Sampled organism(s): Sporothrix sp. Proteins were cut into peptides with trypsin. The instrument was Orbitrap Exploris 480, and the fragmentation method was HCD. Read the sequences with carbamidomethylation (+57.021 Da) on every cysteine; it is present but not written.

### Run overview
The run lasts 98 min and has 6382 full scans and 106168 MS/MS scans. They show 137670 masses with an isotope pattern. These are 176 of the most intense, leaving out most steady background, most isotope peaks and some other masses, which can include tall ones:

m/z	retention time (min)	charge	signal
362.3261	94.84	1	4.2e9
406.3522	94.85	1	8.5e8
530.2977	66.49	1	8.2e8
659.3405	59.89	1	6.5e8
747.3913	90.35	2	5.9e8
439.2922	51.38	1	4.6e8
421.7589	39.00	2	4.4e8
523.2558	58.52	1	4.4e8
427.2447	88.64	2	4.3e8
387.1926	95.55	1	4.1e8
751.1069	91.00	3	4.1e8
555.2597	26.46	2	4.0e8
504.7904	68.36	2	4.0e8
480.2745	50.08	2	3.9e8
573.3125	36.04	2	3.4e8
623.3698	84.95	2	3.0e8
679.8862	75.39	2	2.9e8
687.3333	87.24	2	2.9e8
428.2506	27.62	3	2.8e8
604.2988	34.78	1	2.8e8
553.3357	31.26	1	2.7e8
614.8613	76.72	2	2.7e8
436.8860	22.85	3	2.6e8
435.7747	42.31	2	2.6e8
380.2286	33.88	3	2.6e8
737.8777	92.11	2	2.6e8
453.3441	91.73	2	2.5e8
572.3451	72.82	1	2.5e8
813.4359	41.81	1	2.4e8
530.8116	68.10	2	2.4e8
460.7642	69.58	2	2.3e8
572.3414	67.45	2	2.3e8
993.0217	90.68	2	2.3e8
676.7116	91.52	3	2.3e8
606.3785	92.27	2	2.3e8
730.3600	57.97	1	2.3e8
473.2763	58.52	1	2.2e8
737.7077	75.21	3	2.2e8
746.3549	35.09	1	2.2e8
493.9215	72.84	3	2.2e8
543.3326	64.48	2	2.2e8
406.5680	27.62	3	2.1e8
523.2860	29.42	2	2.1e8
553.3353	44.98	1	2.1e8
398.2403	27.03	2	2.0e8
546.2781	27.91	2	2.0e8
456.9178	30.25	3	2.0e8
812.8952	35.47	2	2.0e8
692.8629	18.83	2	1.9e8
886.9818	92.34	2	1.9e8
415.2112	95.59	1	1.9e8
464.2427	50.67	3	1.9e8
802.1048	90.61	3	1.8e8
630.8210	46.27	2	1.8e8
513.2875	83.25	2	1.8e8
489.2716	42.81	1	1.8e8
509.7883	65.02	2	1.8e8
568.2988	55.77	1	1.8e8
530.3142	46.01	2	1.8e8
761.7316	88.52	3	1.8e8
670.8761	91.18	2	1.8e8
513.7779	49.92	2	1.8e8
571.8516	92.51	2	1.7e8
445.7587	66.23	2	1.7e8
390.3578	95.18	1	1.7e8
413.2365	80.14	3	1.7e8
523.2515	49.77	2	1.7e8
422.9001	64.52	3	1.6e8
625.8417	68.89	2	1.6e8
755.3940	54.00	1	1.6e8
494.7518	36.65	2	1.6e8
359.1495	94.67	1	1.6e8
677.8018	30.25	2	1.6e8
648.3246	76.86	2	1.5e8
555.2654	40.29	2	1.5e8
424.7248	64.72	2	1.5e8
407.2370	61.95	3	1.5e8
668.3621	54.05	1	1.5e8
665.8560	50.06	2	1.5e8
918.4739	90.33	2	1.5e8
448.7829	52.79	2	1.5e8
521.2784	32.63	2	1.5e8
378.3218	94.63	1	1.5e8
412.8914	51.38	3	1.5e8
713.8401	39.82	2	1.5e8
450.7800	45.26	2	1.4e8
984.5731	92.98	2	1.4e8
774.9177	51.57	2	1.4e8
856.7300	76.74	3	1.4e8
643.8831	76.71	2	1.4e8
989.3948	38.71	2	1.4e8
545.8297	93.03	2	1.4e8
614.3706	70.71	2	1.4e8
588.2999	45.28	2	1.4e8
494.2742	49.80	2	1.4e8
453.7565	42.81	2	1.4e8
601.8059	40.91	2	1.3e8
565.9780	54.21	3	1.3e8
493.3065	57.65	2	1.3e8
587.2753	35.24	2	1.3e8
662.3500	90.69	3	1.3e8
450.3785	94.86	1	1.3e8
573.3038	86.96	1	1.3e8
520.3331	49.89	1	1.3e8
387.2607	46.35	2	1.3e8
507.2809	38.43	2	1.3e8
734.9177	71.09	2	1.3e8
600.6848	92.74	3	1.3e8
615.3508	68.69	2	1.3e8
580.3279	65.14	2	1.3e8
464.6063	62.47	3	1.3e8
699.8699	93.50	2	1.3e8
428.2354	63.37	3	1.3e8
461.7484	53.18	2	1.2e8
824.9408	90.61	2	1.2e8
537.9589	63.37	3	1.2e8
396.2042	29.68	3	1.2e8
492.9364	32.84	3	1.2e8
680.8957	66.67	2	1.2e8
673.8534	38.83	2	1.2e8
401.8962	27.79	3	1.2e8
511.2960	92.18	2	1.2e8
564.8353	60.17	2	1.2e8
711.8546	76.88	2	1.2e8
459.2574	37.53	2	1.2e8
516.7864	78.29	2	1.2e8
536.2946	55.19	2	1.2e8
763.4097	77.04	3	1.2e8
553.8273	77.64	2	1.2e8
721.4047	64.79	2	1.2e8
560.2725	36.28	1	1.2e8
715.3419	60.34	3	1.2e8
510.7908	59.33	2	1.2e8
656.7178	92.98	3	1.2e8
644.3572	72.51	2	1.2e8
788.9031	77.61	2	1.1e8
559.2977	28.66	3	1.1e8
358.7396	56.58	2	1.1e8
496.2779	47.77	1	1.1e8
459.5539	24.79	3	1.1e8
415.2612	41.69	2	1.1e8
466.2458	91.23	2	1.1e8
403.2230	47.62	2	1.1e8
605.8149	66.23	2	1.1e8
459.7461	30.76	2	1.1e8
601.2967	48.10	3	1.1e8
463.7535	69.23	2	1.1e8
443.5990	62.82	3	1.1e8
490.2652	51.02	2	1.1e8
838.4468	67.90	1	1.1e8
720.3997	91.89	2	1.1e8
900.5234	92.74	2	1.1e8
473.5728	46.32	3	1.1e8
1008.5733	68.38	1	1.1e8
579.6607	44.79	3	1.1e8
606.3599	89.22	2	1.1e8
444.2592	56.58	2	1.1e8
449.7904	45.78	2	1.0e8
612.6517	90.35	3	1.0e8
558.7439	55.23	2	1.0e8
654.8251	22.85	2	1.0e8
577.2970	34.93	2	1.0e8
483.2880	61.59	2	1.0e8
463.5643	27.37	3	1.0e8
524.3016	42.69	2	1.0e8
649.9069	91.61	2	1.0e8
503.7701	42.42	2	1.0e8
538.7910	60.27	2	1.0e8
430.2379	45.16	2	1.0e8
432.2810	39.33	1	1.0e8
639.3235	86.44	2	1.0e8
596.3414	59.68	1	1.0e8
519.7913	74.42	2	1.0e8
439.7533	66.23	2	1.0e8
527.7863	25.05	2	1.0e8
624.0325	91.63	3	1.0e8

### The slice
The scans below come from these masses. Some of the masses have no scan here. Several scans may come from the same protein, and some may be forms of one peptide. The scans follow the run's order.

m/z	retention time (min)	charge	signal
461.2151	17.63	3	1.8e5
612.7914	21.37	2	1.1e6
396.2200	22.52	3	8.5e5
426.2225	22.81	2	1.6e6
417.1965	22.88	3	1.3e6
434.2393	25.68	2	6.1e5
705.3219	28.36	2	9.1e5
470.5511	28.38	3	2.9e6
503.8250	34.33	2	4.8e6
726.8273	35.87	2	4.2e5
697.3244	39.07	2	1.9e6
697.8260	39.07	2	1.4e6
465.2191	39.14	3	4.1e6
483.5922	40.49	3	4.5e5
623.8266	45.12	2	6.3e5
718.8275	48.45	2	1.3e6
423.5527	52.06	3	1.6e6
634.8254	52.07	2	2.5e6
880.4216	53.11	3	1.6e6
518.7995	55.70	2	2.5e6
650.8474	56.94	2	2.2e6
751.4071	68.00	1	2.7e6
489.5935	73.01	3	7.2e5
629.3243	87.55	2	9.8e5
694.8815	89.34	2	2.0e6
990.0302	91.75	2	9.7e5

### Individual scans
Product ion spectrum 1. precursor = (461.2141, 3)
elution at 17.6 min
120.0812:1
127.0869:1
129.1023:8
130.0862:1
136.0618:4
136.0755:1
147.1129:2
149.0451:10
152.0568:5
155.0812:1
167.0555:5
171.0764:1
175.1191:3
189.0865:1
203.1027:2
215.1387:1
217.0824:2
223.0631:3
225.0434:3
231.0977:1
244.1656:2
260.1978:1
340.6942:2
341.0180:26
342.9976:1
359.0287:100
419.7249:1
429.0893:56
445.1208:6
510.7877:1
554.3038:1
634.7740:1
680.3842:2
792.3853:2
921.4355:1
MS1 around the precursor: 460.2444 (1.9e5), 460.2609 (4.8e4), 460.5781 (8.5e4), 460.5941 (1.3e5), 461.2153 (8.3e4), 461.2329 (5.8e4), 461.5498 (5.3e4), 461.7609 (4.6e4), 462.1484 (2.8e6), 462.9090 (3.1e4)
Proposed peptides: {"LSEMESDKAESR": "probable, 90%"}
From: ATP-binding cassette, regulator of translational elongation (GCN20, A0ABP0AUY1, Sporothrix eucalyptigena)
Marked peaks: 175.1191 [y1]; 792.3853 [y7]; 921.4355 [y8]; 634.7740 [y11^2]

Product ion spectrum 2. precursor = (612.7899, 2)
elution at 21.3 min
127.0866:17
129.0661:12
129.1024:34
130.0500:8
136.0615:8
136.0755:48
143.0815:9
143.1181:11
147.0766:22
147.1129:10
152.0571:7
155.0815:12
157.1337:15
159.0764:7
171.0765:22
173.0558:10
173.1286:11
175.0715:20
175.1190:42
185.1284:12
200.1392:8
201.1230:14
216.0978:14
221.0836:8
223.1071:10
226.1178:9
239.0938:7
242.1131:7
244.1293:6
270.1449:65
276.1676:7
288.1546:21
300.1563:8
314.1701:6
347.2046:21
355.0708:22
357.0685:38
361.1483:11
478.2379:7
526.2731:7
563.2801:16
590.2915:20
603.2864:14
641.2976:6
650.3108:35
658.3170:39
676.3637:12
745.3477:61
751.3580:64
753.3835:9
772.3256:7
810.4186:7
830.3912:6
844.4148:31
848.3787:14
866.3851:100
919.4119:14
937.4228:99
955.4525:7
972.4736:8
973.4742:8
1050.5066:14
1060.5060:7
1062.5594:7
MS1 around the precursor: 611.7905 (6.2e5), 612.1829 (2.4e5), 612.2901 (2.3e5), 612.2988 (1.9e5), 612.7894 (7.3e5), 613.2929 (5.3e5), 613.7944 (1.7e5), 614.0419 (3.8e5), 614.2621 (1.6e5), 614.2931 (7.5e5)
Proposed peptides: {"SSLADTSTDATR": "secure, 99%"}
From: ATP-binding cassette, regulator of translational elongation (GCN20, A0ABP0AUY1, Sporothrix eucalyptigena)
Marked peaks: 866.3851 [y8]; 937.4228 [y9]; 270.1449 [b3-H2O]; 751.3580 [y7]; 175.1190 [y1]; 650.3108 [y6]; 147.0766 [a2]; 288.1546 [b3]; 347.2046 [y3]; 175.0715 [b2]; 563.2801 [y5]; 157.1337 [internal-LA-CO]; 848.3787 [y8-H2O]; 201.1230 [internal-SL]; 1050.5066 [y10]; 919.4119 [y9-H2O]; 185.1284 [internal-LA]; 173.1286 [internal-SL-CO]; 300.1563 [internal-LAD]; 276.1676 [y2]

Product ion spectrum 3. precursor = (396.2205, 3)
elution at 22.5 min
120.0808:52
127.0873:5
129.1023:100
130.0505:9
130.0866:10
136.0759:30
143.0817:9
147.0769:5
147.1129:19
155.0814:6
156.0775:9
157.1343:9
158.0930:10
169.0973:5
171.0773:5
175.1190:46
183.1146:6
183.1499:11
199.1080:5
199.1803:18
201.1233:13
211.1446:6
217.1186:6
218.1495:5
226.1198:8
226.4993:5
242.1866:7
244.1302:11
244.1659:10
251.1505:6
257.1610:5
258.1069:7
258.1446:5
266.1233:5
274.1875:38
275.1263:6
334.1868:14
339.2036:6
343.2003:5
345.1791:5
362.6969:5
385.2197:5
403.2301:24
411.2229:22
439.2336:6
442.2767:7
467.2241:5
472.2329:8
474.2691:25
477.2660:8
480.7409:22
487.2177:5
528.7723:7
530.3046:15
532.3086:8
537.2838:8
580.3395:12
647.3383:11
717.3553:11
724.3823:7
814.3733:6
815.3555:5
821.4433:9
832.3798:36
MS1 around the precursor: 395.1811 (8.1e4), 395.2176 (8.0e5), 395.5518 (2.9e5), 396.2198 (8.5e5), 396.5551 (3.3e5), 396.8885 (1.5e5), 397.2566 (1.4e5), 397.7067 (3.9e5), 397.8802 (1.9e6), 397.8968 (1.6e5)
Proposed peptides: {"LLKDNEAEVR": "secure, 99%"}
From: Protein phosphatase 2A structural subunit (TPD3, A0ABP0BZR8, Sporothrix eucalyptigena)
Marked peaks: 175.1190 [y1]; 274.1875 [y2]; 832.3798 [y7]; 474.2691 [y4]; 403.2301 [y3]; 480.7409 [y8^2]; 199.1803 [a2]; 717.3553 [y6]; 158.0930 [y1-NH3]; 472.2329 [y8-NH3^2]; 537.2838 [y9^2]; 528.7723 [y9-NH3^2]; 814.3733 [y7-H2O]; 815.3555 [y7-NH3]; 385.2197 [y3-H2O]; 257.1610 [y2-NH3]; 487.2177 [internal-KDNE]

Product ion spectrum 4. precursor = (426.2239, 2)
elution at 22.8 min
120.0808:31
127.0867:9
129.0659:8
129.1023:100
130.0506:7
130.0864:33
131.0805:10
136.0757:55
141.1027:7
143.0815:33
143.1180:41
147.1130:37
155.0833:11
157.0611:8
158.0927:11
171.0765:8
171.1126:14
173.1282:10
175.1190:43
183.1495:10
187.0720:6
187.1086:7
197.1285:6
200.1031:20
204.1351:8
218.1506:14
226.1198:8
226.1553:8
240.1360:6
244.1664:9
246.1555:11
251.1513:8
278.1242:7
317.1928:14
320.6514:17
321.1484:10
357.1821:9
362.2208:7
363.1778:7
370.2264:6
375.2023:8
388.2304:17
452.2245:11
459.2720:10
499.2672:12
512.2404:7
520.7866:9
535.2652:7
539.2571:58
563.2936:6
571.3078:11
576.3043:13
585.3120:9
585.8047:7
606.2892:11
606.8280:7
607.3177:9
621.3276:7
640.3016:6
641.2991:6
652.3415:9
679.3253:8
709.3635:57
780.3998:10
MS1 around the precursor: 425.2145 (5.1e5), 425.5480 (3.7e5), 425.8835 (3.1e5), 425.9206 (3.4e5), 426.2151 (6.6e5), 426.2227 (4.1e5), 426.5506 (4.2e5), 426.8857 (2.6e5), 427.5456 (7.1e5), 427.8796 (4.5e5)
Proposed peptides: {"AAGLSYNR": "secure, 99%"}
From: Mitochondrial ATP synthase epsilon chain domain-containing protein (SEUCBS140593_001241, A0ABP0AWJ4, Sporothrix eucalyptigena)
Marked peaks: 539.2571 [y4]; 709.3635 [y6]; 136.0757 [immonium Y]; 175.1190 [y1]; 143.0815 [b2]; 200.1031 [b3]; 158.0927 [y1-NH3]; 452.2245 [y3]; 780.3998 [y7]; 652.3415 [y5]

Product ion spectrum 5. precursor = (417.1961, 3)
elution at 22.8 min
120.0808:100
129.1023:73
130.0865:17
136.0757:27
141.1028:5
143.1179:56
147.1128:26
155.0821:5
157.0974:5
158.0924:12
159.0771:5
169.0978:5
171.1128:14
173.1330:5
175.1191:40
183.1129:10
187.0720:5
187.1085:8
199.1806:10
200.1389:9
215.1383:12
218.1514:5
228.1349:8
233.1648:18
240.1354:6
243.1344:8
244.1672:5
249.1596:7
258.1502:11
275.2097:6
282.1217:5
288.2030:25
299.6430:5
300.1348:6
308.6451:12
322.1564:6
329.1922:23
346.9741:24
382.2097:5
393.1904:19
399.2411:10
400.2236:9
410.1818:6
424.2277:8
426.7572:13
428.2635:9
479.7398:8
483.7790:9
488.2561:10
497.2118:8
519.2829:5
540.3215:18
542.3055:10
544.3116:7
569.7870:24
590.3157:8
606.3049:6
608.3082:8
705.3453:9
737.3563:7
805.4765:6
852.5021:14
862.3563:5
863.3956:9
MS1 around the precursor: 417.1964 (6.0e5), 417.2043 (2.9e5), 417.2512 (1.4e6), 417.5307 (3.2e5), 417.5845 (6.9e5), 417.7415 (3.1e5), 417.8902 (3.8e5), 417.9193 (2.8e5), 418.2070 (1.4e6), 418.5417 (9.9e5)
Proposed peptides: {"SGHQSFNVAM[+15.9949]R": "secure, 99%"}
From: isocitrate dehydrogenase (NAD(+)) (IDH1, A0ABP0C267, Sporothrix eucalyptigena)
Marked peaks: 120.0808 [immonium F]; 175.1191 [y1]; 329.1922 [y3-CH4SO]; 393.1904 [y3]; 158.0924 [y1-NH3]; 542.3055 [y5-CH4SO]; 428.2635 [y4-CH4SO]; 497.2118 [b5]; 410.1818 [b4]; 322.1564 [y2]; 606.3049 [y5]; 282.1217 [b3]

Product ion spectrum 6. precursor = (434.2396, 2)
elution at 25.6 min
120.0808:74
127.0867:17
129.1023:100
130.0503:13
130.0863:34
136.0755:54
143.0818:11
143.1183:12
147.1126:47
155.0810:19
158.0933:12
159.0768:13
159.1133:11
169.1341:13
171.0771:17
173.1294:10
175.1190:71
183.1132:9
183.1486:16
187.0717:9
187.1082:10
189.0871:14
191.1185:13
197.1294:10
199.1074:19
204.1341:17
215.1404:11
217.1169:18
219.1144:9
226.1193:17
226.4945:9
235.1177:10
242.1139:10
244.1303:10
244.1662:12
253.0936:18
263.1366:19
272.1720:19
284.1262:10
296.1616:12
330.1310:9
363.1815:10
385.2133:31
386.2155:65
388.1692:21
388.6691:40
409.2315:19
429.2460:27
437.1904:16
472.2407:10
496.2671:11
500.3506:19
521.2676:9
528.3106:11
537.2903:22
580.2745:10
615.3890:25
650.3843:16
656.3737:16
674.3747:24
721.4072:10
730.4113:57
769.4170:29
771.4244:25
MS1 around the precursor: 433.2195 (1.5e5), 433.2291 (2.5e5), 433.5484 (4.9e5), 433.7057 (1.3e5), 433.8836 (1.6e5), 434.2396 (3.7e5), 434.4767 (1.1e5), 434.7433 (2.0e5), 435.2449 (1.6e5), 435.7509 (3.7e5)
Proposed peptides: {"HDDVLLR": "secure, 99%"}
From: Protein phosphatase 2A structural subunit (TPD3, A0ABP0BZR8, Sporothrix eucalyptigena)
Marked peaks: 175.1190 [y1]; 730.4113 [y6]; 615.3890 [y5]; 500.3506 [y4]; 253.0936 [b2]; 158.0933 [y1-NH3]; 580.2745 [b5]

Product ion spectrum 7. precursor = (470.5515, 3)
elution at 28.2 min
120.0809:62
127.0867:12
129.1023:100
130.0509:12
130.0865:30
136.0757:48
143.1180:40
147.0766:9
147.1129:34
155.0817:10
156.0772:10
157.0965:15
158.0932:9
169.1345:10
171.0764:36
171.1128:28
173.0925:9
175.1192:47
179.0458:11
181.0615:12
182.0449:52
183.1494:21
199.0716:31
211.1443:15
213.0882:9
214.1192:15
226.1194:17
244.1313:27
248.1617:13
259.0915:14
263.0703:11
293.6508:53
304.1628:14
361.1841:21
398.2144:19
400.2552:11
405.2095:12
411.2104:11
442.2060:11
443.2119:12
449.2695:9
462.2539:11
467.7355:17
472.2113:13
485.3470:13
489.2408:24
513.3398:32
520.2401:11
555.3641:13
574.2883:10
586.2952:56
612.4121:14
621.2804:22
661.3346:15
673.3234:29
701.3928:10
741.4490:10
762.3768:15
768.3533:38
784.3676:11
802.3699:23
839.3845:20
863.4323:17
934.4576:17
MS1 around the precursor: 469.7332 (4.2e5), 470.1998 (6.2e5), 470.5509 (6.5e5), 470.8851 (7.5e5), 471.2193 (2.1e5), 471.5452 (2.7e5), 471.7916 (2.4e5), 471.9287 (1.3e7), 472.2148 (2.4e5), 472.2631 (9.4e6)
Proposed peptides: {"DM[+15.9949]GGVATTHEFTK": "secure, 99%"}
From: isocitrate dehydrogenase (NAD(+)) (IDH1, A0ABP0C267, Sporothrix eucalyptigena)
Marked peaks: 129.1023 [y1-H2O]; 120.0809 [immonium F]; 147.1129 [y1]; 199.0716 [b2-CH4SO]; 130.0865 [y1-NH3]; 934.4576 [y8]; 863.4323 [y7]; 467.7355 [y8^2]; 661.3346 [y5]; 762.3768 [y6]; 248.1617 [y2]; 263.0703 [b2]; 574.2883 [y11^2]

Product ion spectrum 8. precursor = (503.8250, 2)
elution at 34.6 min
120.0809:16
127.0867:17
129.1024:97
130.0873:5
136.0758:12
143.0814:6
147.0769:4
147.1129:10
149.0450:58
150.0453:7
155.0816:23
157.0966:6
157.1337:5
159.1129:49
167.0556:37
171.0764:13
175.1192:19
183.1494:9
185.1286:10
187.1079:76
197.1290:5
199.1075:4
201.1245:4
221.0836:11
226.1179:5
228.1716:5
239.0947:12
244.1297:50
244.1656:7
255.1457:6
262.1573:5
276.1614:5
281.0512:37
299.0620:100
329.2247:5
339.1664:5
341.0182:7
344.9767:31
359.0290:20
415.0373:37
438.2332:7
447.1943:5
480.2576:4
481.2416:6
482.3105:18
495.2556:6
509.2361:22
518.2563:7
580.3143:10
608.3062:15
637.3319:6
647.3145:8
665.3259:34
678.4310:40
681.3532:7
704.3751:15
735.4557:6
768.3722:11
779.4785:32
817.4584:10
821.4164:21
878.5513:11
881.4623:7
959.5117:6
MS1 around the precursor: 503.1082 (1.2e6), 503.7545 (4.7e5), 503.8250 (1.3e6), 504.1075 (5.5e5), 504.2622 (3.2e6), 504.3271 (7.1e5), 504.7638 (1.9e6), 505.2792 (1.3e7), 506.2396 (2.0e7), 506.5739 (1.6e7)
Proposed peptides: {"KVTPVPLPR": "probable, 85%"}
From: Uncharacterized protein (SEPCBS57363_005166, A0ABP0DW34, Sporothrix epigloea)
Marked peaks: 678.4310 [y6]; 779.4785 [y7]; 175.1192 [y1]; 482.3105 [y4]; 878.5513 [y8]; 255.1457 [y2-NH3]; 228.1716 [b2]; 329.2247 [b3]

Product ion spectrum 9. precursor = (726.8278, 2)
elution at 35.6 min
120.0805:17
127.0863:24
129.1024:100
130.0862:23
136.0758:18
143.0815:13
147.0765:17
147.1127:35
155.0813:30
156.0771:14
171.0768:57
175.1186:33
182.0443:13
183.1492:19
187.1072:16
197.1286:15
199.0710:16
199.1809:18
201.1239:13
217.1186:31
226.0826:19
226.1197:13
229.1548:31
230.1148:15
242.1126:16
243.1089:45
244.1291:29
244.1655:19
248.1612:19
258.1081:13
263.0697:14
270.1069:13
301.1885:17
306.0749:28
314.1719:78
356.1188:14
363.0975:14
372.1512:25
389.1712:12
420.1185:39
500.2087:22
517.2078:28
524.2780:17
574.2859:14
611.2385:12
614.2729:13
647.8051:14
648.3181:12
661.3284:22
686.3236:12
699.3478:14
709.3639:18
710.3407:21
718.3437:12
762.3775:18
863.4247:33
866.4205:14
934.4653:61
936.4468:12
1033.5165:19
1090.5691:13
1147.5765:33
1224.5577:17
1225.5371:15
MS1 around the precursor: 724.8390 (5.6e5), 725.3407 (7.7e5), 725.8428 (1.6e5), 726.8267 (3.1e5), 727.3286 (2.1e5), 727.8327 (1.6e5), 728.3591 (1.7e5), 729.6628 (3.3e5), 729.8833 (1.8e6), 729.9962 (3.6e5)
Compared with scan 7, the neutral mass is about 43.01 Da heavier. Recurring here: scan 7's y1, y2, y5, y6, y7, y8 and y11^2. Moved by the same mass: that scan's b2 to 306.0749.
Proposed peptides: {"[+43.0058]-DM[+15.9949]GGVATTHEFTK": "probable, 90%"}
From: isocitrate dehydrogenase (NAD(+)) (IDH1, A0ABP0C267, Sporothrix eucalyptigena)
Marked peaks: 129.1024 [y1-H2O]; 934.4653 [y8]; 420.1185 [b4]; 147.1127 [y1]; 863.4247 [y7]; 1147.5765 [y11]; 306.0749 [b2]; 130.0862 [y1-NH3]; 661.3284 [y5]; 1033.5165 [y9]; 248.1612 [y2]; 762.3775 [y6]; 524.2780 [y4]; 120.0805 [immonium F]; 356.1188 [b4-CH4SO]; 363.0975 [b3]; 647.8051 [y12^2]; 574.2859 [y11^2]; 1090.5691 [y10]

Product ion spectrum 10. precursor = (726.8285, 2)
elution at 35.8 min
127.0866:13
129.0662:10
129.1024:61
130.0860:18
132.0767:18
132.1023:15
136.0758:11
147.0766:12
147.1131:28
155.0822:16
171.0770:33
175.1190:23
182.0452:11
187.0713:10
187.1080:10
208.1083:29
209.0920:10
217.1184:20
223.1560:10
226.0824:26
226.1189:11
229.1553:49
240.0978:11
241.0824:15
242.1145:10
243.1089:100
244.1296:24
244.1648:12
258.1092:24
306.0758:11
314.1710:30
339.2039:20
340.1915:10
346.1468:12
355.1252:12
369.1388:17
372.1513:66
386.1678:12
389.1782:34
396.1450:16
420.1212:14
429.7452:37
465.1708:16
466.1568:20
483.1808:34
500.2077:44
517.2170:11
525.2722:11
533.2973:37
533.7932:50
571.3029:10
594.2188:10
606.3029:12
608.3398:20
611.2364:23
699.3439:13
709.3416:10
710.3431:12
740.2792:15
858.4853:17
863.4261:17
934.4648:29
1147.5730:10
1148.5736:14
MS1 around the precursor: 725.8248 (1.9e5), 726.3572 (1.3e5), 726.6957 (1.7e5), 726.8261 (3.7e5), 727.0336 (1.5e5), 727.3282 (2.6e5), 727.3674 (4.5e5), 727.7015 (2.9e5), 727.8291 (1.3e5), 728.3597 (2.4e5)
Proposed peptides: {"[+43.0058]-DM[+15.9949]GGVATTHEFTK": "outside chance, 35%"}
From: isocitrate dehydrogenase (NAD(+)) (IDH1, A0ABP0C267, Sporothrix eucalyptigena), if the peptide is right
Marked peaks: 129.1024 [y1-H2O]; 934.4648 [y8]; 147.1131 [y1]; 130.0860 [y1-NH3]; 863.4261 [y7]; 1148.5736 [y11 13C]; 420.1212 [b4]; 306.0758 [b2]; 1147.5730 [y11]

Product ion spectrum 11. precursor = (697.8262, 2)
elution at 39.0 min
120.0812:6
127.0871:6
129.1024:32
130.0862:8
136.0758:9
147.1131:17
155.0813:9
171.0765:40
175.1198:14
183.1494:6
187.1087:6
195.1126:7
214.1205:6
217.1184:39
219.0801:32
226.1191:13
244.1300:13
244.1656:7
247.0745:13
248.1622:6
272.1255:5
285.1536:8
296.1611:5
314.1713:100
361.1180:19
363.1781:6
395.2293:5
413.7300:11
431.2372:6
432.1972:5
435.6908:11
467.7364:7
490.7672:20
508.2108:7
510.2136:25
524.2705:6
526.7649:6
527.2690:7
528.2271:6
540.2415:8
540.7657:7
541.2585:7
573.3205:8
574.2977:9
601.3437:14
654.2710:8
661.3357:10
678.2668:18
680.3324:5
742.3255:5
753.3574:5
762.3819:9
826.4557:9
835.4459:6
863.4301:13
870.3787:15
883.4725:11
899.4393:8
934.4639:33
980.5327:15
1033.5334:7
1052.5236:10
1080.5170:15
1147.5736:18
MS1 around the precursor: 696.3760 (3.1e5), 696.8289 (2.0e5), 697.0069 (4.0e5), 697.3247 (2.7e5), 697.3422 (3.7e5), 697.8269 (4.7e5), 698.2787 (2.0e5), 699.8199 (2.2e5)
Proposed peptides: {"DMGGVATTHEFTK picked at isotope +1": "secure, 99%"}
From: isocitrate dehydrogenase (NAD(+)) (IDH1, A0ABP0C267, Sporothrix eucalyptigena)
Marked peaks: 934.4639 [y8]; 129.1024 [y1-H2O]; 219.0801 [a2]; 361.1180 [b4]; 1147.5736 [y11]; 147.1131 [y1]; 870.3787 [b9]; 863.4301 [y7]; 247.0745 [b2]; 435.6908 [b9^2]; 661.3357 [y5]; 762.3819 [y6]; 574.2977 [y11^2]; 130.0862 [y1-NH3]; 285.1536 [internal-GGVA]; 1033.5334 [y9]; 467.7364 [y8^2]; 524.2705 [y4]; 214.1205 [internal-GGV]; 120.0812 [immonium F]; 248.1622 [y2]; 395.2293 [y3]

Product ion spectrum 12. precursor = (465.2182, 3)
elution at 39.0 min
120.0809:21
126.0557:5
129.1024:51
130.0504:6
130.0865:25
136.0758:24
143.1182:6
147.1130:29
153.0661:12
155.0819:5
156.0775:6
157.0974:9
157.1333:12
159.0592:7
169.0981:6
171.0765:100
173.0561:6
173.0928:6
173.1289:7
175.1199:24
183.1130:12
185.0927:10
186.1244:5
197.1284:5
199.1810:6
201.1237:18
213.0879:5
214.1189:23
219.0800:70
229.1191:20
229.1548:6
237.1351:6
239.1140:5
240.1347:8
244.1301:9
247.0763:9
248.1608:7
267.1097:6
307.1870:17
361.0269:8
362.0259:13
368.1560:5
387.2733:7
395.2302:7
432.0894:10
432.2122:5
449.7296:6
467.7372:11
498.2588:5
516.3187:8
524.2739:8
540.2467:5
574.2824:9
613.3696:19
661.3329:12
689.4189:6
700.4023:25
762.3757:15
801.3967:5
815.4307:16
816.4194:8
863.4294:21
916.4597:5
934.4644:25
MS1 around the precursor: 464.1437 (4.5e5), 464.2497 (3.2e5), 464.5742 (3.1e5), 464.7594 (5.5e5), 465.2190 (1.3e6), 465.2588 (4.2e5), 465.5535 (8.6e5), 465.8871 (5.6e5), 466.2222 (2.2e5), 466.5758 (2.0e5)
Against scan 7, this peptide measures about 16.00 Da lighter. Shared peaks include that scan's y1, y2, y5, y6, y7, y8 and y8^2. Moved by the same mass: scan 7's b2 to 247.0763.
Proposed peptides: {"DMGGVATTHEFTK": "secure, 99%"}
From: isocitrate dehydrogenase (NAD(+)) (IDH1, A0ABP0C267, Sporothrix eucalyptigena)
Marked peaks: 219.0800 [a2]; 129.1024 [y1-H2O]; 147.1130 [y1]; 130.0865 [y1-NH3]; 934.4644 [y8]; 214.1189 [internal-GGV]; 863.4294 [y7]; 120.0809 [immonium F]; 762.3757 [y6]; 661.3329 [y5]; 467.7372 [y8^2]; 247.0763 [b2]; 524.2739 [y4]; 248.1608 [y2]; 395.2302 [y3]; 916.4597 [y8-H2O]; 432.2122 [y7^2]; 368.1560 [internal-THE]

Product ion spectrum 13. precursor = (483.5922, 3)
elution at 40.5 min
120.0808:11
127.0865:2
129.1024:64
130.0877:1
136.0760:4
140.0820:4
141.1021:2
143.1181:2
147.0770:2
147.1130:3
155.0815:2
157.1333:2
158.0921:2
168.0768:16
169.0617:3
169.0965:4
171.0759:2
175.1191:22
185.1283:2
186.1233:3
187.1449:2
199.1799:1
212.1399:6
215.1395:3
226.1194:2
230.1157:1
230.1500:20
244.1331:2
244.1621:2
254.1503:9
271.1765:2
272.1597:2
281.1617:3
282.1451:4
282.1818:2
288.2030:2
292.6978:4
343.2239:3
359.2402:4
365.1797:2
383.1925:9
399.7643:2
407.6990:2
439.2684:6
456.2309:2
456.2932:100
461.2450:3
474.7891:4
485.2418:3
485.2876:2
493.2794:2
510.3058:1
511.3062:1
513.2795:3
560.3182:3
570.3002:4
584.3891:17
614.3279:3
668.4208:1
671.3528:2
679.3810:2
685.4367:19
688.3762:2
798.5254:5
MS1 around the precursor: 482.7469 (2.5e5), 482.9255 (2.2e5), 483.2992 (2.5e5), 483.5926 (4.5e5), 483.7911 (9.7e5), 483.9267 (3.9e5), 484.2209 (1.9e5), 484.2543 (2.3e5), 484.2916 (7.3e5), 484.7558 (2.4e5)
Proposed peptides: {"RLDQTFQVSAQR": "probable, 90%"}
From: a variant or close relative of ATP-binding cassette, regulator of translational elongation (GCN20, A0ABP0AUY1, Sporothrix eucalyptigena)
Marked peaks: 175.1191 [y1]; 120.0808 [immonium F]; 461.2450 [y4]; 614.3279 [b5]; 513.2795 [b4]; 560.3182 [y5]; 158.0921 [y1-NH3]; 485.2876 [a4]; 688.3762 [y6]; 671.3528 [y6-NH3]; 127.0865 [b2-NH3^2]

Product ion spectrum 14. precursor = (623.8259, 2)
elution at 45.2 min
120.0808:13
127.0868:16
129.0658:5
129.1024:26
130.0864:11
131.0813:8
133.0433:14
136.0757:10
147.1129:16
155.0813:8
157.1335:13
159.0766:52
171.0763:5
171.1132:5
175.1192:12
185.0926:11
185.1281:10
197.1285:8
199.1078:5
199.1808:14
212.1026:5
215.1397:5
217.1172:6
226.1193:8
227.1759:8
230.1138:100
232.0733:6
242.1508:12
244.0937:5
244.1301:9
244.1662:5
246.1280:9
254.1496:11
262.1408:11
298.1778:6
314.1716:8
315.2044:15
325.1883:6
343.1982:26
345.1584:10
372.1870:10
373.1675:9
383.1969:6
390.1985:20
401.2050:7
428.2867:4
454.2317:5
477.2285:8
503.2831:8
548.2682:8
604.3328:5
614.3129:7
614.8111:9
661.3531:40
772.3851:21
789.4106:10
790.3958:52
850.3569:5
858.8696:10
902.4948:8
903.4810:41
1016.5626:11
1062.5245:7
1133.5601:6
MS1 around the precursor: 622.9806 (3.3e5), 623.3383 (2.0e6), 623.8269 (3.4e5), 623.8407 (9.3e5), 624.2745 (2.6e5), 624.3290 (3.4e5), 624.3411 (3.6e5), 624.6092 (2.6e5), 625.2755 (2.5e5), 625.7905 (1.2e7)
Proposed peptides: {"IACIQLASGADK": "secure, 99%"}
From: Omega-amidase nit3 (NIT3, A0ABP0BV01, Sporothrix eucalyptigena)
Marked peaks: 661.3531 [y7]; 129.1024 [y1-H2O]; 772.3851 [y8-NH3]; 390.1985 [y4]; 147.1129 [y1]; 133.0433 [immonium C(cam)]; 157.1335 [a2]; 262.1408 [y2]; 130.0864 [y1-NH3]; 345.1584 [b3]; 185.1281 [b2]; 789.4106 [y8]; 372.1870 [y4-H2O]; 373.1675 [y4-NH3]; 244.1301 [y2-H2O]; 548.2682 [y6]; 902.4948 [y9]; 477.2285 [y5]; 1062.5245 [y10]; 1133.5601 [y11]; 244.0937 [internal-GAD]
Probable co-eluting peptide: TGALIEGTIQDK (2+), giving 159.0766 [b2]; 230.1138 [b3]; 343.1982 [b4]; 503.2831 [y4]; 604.3328 [y5]; 790.3958 [y7]; 903.4810 [y8]; 1016.5626 [y9]

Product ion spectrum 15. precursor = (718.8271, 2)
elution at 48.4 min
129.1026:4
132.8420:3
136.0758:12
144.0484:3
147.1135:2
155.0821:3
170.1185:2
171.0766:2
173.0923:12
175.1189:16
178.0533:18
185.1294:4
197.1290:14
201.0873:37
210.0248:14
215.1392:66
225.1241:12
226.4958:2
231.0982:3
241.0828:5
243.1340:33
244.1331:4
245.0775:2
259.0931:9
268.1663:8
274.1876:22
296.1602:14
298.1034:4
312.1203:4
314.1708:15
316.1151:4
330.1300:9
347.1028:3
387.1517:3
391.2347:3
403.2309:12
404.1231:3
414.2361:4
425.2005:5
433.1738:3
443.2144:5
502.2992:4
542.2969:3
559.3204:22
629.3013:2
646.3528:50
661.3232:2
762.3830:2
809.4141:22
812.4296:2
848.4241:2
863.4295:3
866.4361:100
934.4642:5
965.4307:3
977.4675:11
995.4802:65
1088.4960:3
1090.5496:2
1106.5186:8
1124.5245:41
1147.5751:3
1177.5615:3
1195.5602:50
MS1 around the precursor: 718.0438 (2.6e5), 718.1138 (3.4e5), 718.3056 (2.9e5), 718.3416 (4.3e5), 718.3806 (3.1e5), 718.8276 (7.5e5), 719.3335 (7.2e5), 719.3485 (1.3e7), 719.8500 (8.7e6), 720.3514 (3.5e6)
Proposed peptides: {"[+43.0058]-DMGGVATTHEFTK": "outside chance, 30%"}
From: isocitrate dehydrogenase (NAD(+)) (IDH1, A0ABP0C267, Sporothrix eucalyptigena), if the peptide is right
Marked peaks: 934.4642 [y8]; 129.1026 [y1-H2O]; 347.1028 [b3]; 1147.5751 [y11]; 863.4295 [y7]; 404.1231 [b4]; 762.3830 [y6]; 661.3232 [y5]; 1090.5496 [y10]; 147.1135 [y1]

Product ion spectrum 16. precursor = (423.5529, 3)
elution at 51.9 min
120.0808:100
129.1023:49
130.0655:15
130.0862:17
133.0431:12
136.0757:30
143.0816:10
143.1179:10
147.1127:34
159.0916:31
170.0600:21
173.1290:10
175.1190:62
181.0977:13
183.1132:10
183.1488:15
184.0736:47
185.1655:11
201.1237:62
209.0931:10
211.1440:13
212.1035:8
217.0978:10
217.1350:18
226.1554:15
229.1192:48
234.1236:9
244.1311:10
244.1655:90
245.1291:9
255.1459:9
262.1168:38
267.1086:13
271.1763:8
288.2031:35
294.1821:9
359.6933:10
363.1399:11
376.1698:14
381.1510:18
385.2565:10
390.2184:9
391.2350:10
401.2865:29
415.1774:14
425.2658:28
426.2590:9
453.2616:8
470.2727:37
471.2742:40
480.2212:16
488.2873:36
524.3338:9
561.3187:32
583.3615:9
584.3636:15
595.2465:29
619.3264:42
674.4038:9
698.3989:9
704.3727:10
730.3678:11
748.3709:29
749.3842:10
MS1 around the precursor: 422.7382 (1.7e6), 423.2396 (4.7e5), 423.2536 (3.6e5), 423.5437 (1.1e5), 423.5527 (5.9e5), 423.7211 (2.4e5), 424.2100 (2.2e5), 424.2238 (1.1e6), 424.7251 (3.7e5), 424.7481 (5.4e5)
Proposed peptides: {"HENVDLCIIR": "secure, 99%"}
From: isocitrate dehydrogenase (NAD(+)) (IDH1, A0ABP0C267, Sporothrix eucalyptigena)
Marked peaks: 175.1190 [y1]; 288.2031 [y2]; 561.3187 [y4]; 401.2865 [y3]; 595.2465 [b5]; 381.1510 [b3]; 480.2212 [b4]; 267.1086 [b2]; 133.0431 [immonium C(cam)]; 363.1399 [b3-H2O]; 674.4038 [y5]; 271.1763 [y2-NH3]

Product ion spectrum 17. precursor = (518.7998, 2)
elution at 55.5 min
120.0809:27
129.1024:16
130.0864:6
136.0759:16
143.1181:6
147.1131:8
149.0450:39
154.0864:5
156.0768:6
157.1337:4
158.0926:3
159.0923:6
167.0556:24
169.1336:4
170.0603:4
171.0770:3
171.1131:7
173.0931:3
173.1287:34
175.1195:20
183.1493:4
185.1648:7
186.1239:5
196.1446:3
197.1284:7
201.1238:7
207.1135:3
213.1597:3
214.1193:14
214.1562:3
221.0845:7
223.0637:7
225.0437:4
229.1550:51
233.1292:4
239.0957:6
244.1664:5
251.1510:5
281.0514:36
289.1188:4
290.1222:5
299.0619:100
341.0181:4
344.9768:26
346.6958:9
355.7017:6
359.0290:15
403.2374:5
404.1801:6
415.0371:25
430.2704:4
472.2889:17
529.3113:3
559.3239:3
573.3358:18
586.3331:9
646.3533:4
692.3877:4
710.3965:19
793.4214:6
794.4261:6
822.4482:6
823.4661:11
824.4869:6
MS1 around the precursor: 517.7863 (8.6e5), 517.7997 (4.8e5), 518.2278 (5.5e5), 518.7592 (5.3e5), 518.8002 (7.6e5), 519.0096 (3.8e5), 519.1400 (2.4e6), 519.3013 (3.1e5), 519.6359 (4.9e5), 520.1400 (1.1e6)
Proposed peptides: {"[+43.0058]-GILHTPISR": "favoured, 75%"}
From: isocitrate dehydrogenase (NAD(+)) (IDH1, A0ABP0C267, Sporothrix eucalyptigena), if the peptide is right
Marked peaks: 175.1195 [y1]; 710.3965 [y6]; 573.3358 [y5]; 472.2889 [y4]; 214.1193 [b2]; 346.6958 [y6-H2O^2]; 355.7017 [y6^2]; 403.2374 [y7-H2O^2]; 186.1239 [a2]; 692.3877 [y6-H2O]; 158.0926 [y1-NH3]

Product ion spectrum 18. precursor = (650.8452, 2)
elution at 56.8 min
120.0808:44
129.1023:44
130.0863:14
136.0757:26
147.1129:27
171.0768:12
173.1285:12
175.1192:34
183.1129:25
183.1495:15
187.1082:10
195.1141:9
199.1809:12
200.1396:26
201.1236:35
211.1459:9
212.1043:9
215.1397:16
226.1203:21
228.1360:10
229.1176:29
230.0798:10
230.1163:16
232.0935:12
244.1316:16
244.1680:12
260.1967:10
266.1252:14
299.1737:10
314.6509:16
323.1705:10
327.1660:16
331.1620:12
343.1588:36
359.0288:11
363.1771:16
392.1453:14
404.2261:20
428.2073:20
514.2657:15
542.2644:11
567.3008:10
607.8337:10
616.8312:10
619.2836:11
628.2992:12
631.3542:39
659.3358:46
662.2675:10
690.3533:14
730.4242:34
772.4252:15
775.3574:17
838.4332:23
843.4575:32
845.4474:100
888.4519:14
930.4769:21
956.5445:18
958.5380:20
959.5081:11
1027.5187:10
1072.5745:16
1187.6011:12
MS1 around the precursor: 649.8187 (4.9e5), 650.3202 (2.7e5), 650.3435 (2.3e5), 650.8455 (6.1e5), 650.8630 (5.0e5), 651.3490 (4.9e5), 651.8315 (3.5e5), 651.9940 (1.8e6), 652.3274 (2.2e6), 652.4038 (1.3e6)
Proposed peptides: {"LDNIDVNIAGTR": "secure, 99%"}
From: ATP-binding cassette, regulator of translational elongation (GCN20, A0ABP0AUY1, Sporothrix eucalyptigena)
Marked peaks: 845.4474 [y8]; 631.3542 [y6]; 343.1588 [b3]; 201.1236 [a2]; 175.1192 [y1]; 730.4242 [y7]; 229.1176 [b2]; 404.2261 [y4]; 958.5380 [y9]; 1072.5745 [y10]; 1187.6011 [y11]; 299.1737 [internal-NIA]

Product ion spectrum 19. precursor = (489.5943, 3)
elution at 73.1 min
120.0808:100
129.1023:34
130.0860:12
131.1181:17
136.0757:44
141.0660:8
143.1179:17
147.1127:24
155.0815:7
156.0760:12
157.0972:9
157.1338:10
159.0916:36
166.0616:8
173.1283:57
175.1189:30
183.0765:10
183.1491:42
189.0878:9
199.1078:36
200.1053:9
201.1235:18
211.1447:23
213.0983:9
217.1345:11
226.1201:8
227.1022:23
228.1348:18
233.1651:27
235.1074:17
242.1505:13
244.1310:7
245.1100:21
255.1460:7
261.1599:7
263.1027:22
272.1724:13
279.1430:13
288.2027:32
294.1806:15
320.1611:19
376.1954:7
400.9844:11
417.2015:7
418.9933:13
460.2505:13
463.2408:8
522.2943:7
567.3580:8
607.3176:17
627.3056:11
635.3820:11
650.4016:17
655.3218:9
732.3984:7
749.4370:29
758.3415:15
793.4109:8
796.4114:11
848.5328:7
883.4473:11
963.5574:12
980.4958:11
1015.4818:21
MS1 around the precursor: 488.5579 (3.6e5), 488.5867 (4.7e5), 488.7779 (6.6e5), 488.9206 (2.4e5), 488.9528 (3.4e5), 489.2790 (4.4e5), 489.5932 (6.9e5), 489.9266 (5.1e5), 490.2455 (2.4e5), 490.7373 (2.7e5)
Proposed peptides: {"LQPLSGIMSMHPR": "probable, 90%"}
From: ATP-binding cassette, regulator of translational elongation (GCN20, A0ABP0AUY1, Sporothrix eucalyptigena)
Marked peaks: 175.1189 [y1]; 1015.4818 [y9]; 758.3415 [y6]; 272.1724 [y2]; 242.1505 [b2]; 627.3056 [y5]; 522.2943 [b5-NH3]; 255.1460 [y2-NH3]

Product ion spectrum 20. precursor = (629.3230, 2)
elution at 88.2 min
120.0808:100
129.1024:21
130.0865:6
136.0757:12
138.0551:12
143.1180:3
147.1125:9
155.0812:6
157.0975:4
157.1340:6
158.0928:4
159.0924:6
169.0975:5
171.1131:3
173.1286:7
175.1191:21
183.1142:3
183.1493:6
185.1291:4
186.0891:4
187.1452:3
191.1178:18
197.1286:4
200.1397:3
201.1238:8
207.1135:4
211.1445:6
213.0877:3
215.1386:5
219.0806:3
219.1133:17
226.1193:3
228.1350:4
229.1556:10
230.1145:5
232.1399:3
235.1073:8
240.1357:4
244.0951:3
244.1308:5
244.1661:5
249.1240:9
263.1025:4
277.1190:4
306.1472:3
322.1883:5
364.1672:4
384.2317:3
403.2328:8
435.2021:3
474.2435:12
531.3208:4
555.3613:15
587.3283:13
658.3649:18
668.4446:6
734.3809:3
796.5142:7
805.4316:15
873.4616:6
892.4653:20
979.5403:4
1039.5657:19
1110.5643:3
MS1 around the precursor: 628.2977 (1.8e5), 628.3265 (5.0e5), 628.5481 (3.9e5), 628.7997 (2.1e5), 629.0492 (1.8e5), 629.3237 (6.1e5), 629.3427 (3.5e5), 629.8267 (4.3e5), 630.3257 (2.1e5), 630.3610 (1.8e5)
Proposed peptides: {"FAFSFALANNR": "secure, 99%"}
From: isocitrate dehydrogenase (NAD(+)) (IDH1, A0ABP0C267, Sporothrix eucalyptigena)
Marked peaks: 120.0808 [immonium F]; 175.1191 [y1]; 892.4653 [y8]; 658.3649 [y6]; 191.1178 [a2]; 219.1133 [b2]; 805.4316 [y7]; 587.3283 [y5]; 474.2435 [y4]; 235.1073 [internal-FS]; 403.2328 [internal-FALA]; 157.1340 [internal-AL-CO]; 185.1291 [internal-AL]; 207.1135 [internal-FS-CO]; 186.0891 [internal-AN]; 158.0928 [y1-NH3]; 435.2021 [b4-H2O]; 1110.5643 [y10]; 306.1472 [internal-AFS]

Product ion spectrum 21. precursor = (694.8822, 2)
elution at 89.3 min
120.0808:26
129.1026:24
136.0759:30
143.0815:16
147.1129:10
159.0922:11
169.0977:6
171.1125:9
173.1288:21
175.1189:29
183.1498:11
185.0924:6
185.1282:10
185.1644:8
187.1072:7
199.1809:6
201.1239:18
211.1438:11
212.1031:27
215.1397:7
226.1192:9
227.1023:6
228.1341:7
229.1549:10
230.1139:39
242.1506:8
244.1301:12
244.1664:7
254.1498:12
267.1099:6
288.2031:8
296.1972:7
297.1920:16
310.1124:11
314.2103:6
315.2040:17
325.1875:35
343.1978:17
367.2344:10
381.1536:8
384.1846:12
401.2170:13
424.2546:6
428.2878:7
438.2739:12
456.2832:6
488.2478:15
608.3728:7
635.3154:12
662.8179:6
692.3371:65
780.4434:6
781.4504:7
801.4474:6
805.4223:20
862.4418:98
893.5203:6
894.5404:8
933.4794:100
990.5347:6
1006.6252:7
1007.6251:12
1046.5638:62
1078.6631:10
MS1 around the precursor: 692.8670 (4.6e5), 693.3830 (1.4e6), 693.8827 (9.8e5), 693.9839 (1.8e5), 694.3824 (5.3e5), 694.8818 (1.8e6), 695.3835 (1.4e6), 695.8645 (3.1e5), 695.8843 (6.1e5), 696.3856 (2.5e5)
Proposed peptides: {"AASILAGLGFSPER": "secure, 99%"}
From: ATP-binding cassette, regulator of translational elongation (GCN20, A0ABP0AUY1, Sporothrix eucalyptigena)
Marked peaks: 933.4794 [y9]; 862.4418 [y8]; 692.3371 [y6]; 1046.5638 [y10]; 230.1139 [b3]; 325.1875 [b4-H2O]; 175.1189 [y1]; 212.1031 [b3-H2O]; 120.0808 [immonium F]; 173.1288 [internal-SI-CO]; 805.4223 [y7]; 201.1239 [internal-SI]; 343.1978 [b4]; 315.2040 [a4]; 143.0815 [b2]; 488.2478 [y4]; 401.2170 [y3]; 635.3154 [y5]; 384.1846 [y3-NH3]; 438.2739 [b5-H2O]; 185.1282 [internal-LA]; 171.1125 [internal-GL]; 242.1506 [internal-LAG]; 228.1341 [internal-GLG]; 296.1972 [internal-SIL-H2O]; 428.2878 [a5]; 227.1023 [internal-PE]; 185.0924 [internal-SP]; 314.2103 [internal-SIL]; 456.2832 [b5]

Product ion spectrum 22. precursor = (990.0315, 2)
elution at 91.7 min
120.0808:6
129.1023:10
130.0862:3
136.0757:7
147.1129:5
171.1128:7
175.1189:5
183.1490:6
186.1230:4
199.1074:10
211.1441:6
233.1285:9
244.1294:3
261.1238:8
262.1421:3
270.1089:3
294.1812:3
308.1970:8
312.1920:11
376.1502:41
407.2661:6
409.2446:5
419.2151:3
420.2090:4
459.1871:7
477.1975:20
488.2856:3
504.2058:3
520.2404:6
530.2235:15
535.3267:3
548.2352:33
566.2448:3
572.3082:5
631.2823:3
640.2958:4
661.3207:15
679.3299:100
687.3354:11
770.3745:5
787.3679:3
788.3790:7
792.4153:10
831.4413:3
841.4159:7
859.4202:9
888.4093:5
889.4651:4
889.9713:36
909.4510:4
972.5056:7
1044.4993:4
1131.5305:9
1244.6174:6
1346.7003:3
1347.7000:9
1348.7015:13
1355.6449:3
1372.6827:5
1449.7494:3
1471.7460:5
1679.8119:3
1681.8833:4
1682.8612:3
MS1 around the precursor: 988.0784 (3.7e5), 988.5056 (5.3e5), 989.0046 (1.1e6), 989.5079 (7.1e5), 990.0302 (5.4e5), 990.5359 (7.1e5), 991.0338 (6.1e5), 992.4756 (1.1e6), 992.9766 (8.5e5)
Proposed peptides: {"LSPPIVQLSGVTFGYSADK": "secure, 99%"}
From: ATP-binding cassette, regulator of translational elongation (GCN20, A0ABP0AUY1, Sporothrix eucalyptigena)
Marked peaks: 889.9713 [y17^2]; 129.1023 [y1-H2O]; 1131.5305 [y11]; 308.1970 [internal-PPI]; 136.0757 [immonium Y]; 120.0808 [immonium F]; 407.2661 [internal-PPIV]; 1244.6174 [y12]; 888.4093 [y8]; 1471.7460 [y14]; 147.1129 [y1]; 1372.6827 [y13]; 420.2090 [y4]; 640.2958 [y6]; 1681.8833 [y16]; 1044.4993 [y10]; 535.3267 [internal-PPIVQ]; 262.1421 [y2]; 566.2448 [y5-NH3]; 787.3679 [y7]; 244.1294 [y2-H2O]; 1355.6449 [y13-NH3]; 130.0862 [y1-NH3]

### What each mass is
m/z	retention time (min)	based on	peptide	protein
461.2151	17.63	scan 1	LSEMESDKAESR	GCN20
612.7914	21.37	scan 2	SSLADTSTDATR	GCN20
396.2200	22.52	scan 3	LLKDNEAEVR	TPD3
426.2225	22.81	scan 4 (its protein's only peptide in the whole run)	AAGLSYNR	Mitochondrial ATP synthase epsilon chain domain-containing protein (A0ABP0AWJ4) (rests on one peptide)
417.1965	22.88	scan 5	SGHQSFNVAM[+15.9949]R	IDH1
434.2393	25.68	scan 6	HDDVLLR	TPD3
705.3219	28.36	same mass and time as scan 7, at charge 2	DM[+15.9949]GGVATTHEFTK	IDH1
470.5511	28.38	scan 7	DM[+15.9949]GGVATTHEFTK	IDH1
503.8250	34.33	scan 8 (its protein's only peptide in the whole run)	KVTPVPLPR	Uncharacterized protein (A0ABP0DW34) (rests on one peptide)
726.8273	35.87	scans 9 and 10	[+43.0058]-DM[+15.9949]GGVATTHEFTK	IDH1
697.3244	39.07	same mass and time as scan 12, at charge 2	DMGGVATTHEFTK	IDH1
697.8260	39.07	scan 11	DMGGVATTHEFTK picked at isotope +1	IDH1
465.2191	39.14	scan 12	DMGGVATTHEFTK	IDH1
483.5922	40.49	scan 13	RLDQTFQVSAQR	a variant or close relative of GCN20
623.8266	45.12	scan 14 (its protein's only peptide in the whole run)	IACIQLASGADK	NIT3 (rests on one peptide)
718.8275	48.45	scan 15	[+43.0058]-DMGGVATTHEFTK (only a guess)	IDH1, if the peptide is right
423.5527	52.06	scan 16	HENVDLCIIR	IDH1
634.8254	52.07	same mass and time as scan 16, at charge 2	HENVDLCIIR	IDH1
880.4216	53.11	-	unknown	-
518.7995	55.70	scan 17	[+43.0058]-GILHTPISR (uncertain)	IDH1, if the peptide is right
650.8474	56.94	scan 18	LDNIDVNIAGTR	GCN20
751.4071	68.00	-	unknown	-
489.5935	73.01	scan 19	LQPLSGIMSMHPR	GCN20
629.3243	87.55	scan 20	FAFSFALANNR	IDH1
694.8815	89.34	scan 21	AASILAGLGFSPER	GCN20
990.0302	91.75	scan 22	LSPPIVQLSGVTFGYSADK	GCN20

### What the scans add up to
- Scans 1, 2, 13, 18, 19, 21 and 22: 7 peptides of ATP-binding cassette, regulator of translational elongation (GCN20, A0ABP0AUY1, Sporothrix eucalyptigena) or of its close relatives.
- Scans 3 and 6: 2 peptides of Protein phosphatase 2A structural subunit (TPD3, A0ABP0BZR8, Sporothrix eucalyptigena). These scans cover residues 23-29 and 293-302 of its 622 residues.
- Scans 5, 7, 9, 11, 12, 16 and 20: 4 peptides of isocitrate dehydrogenase (NAD(+)) (IDH1, A0ABP0C267, Sporothrix eucalyptigena). These scans cover residues 123-133, 155-164, 200-210 and 362-374 of its 383 residues. Scans 10, 15 and 17 may belong here too.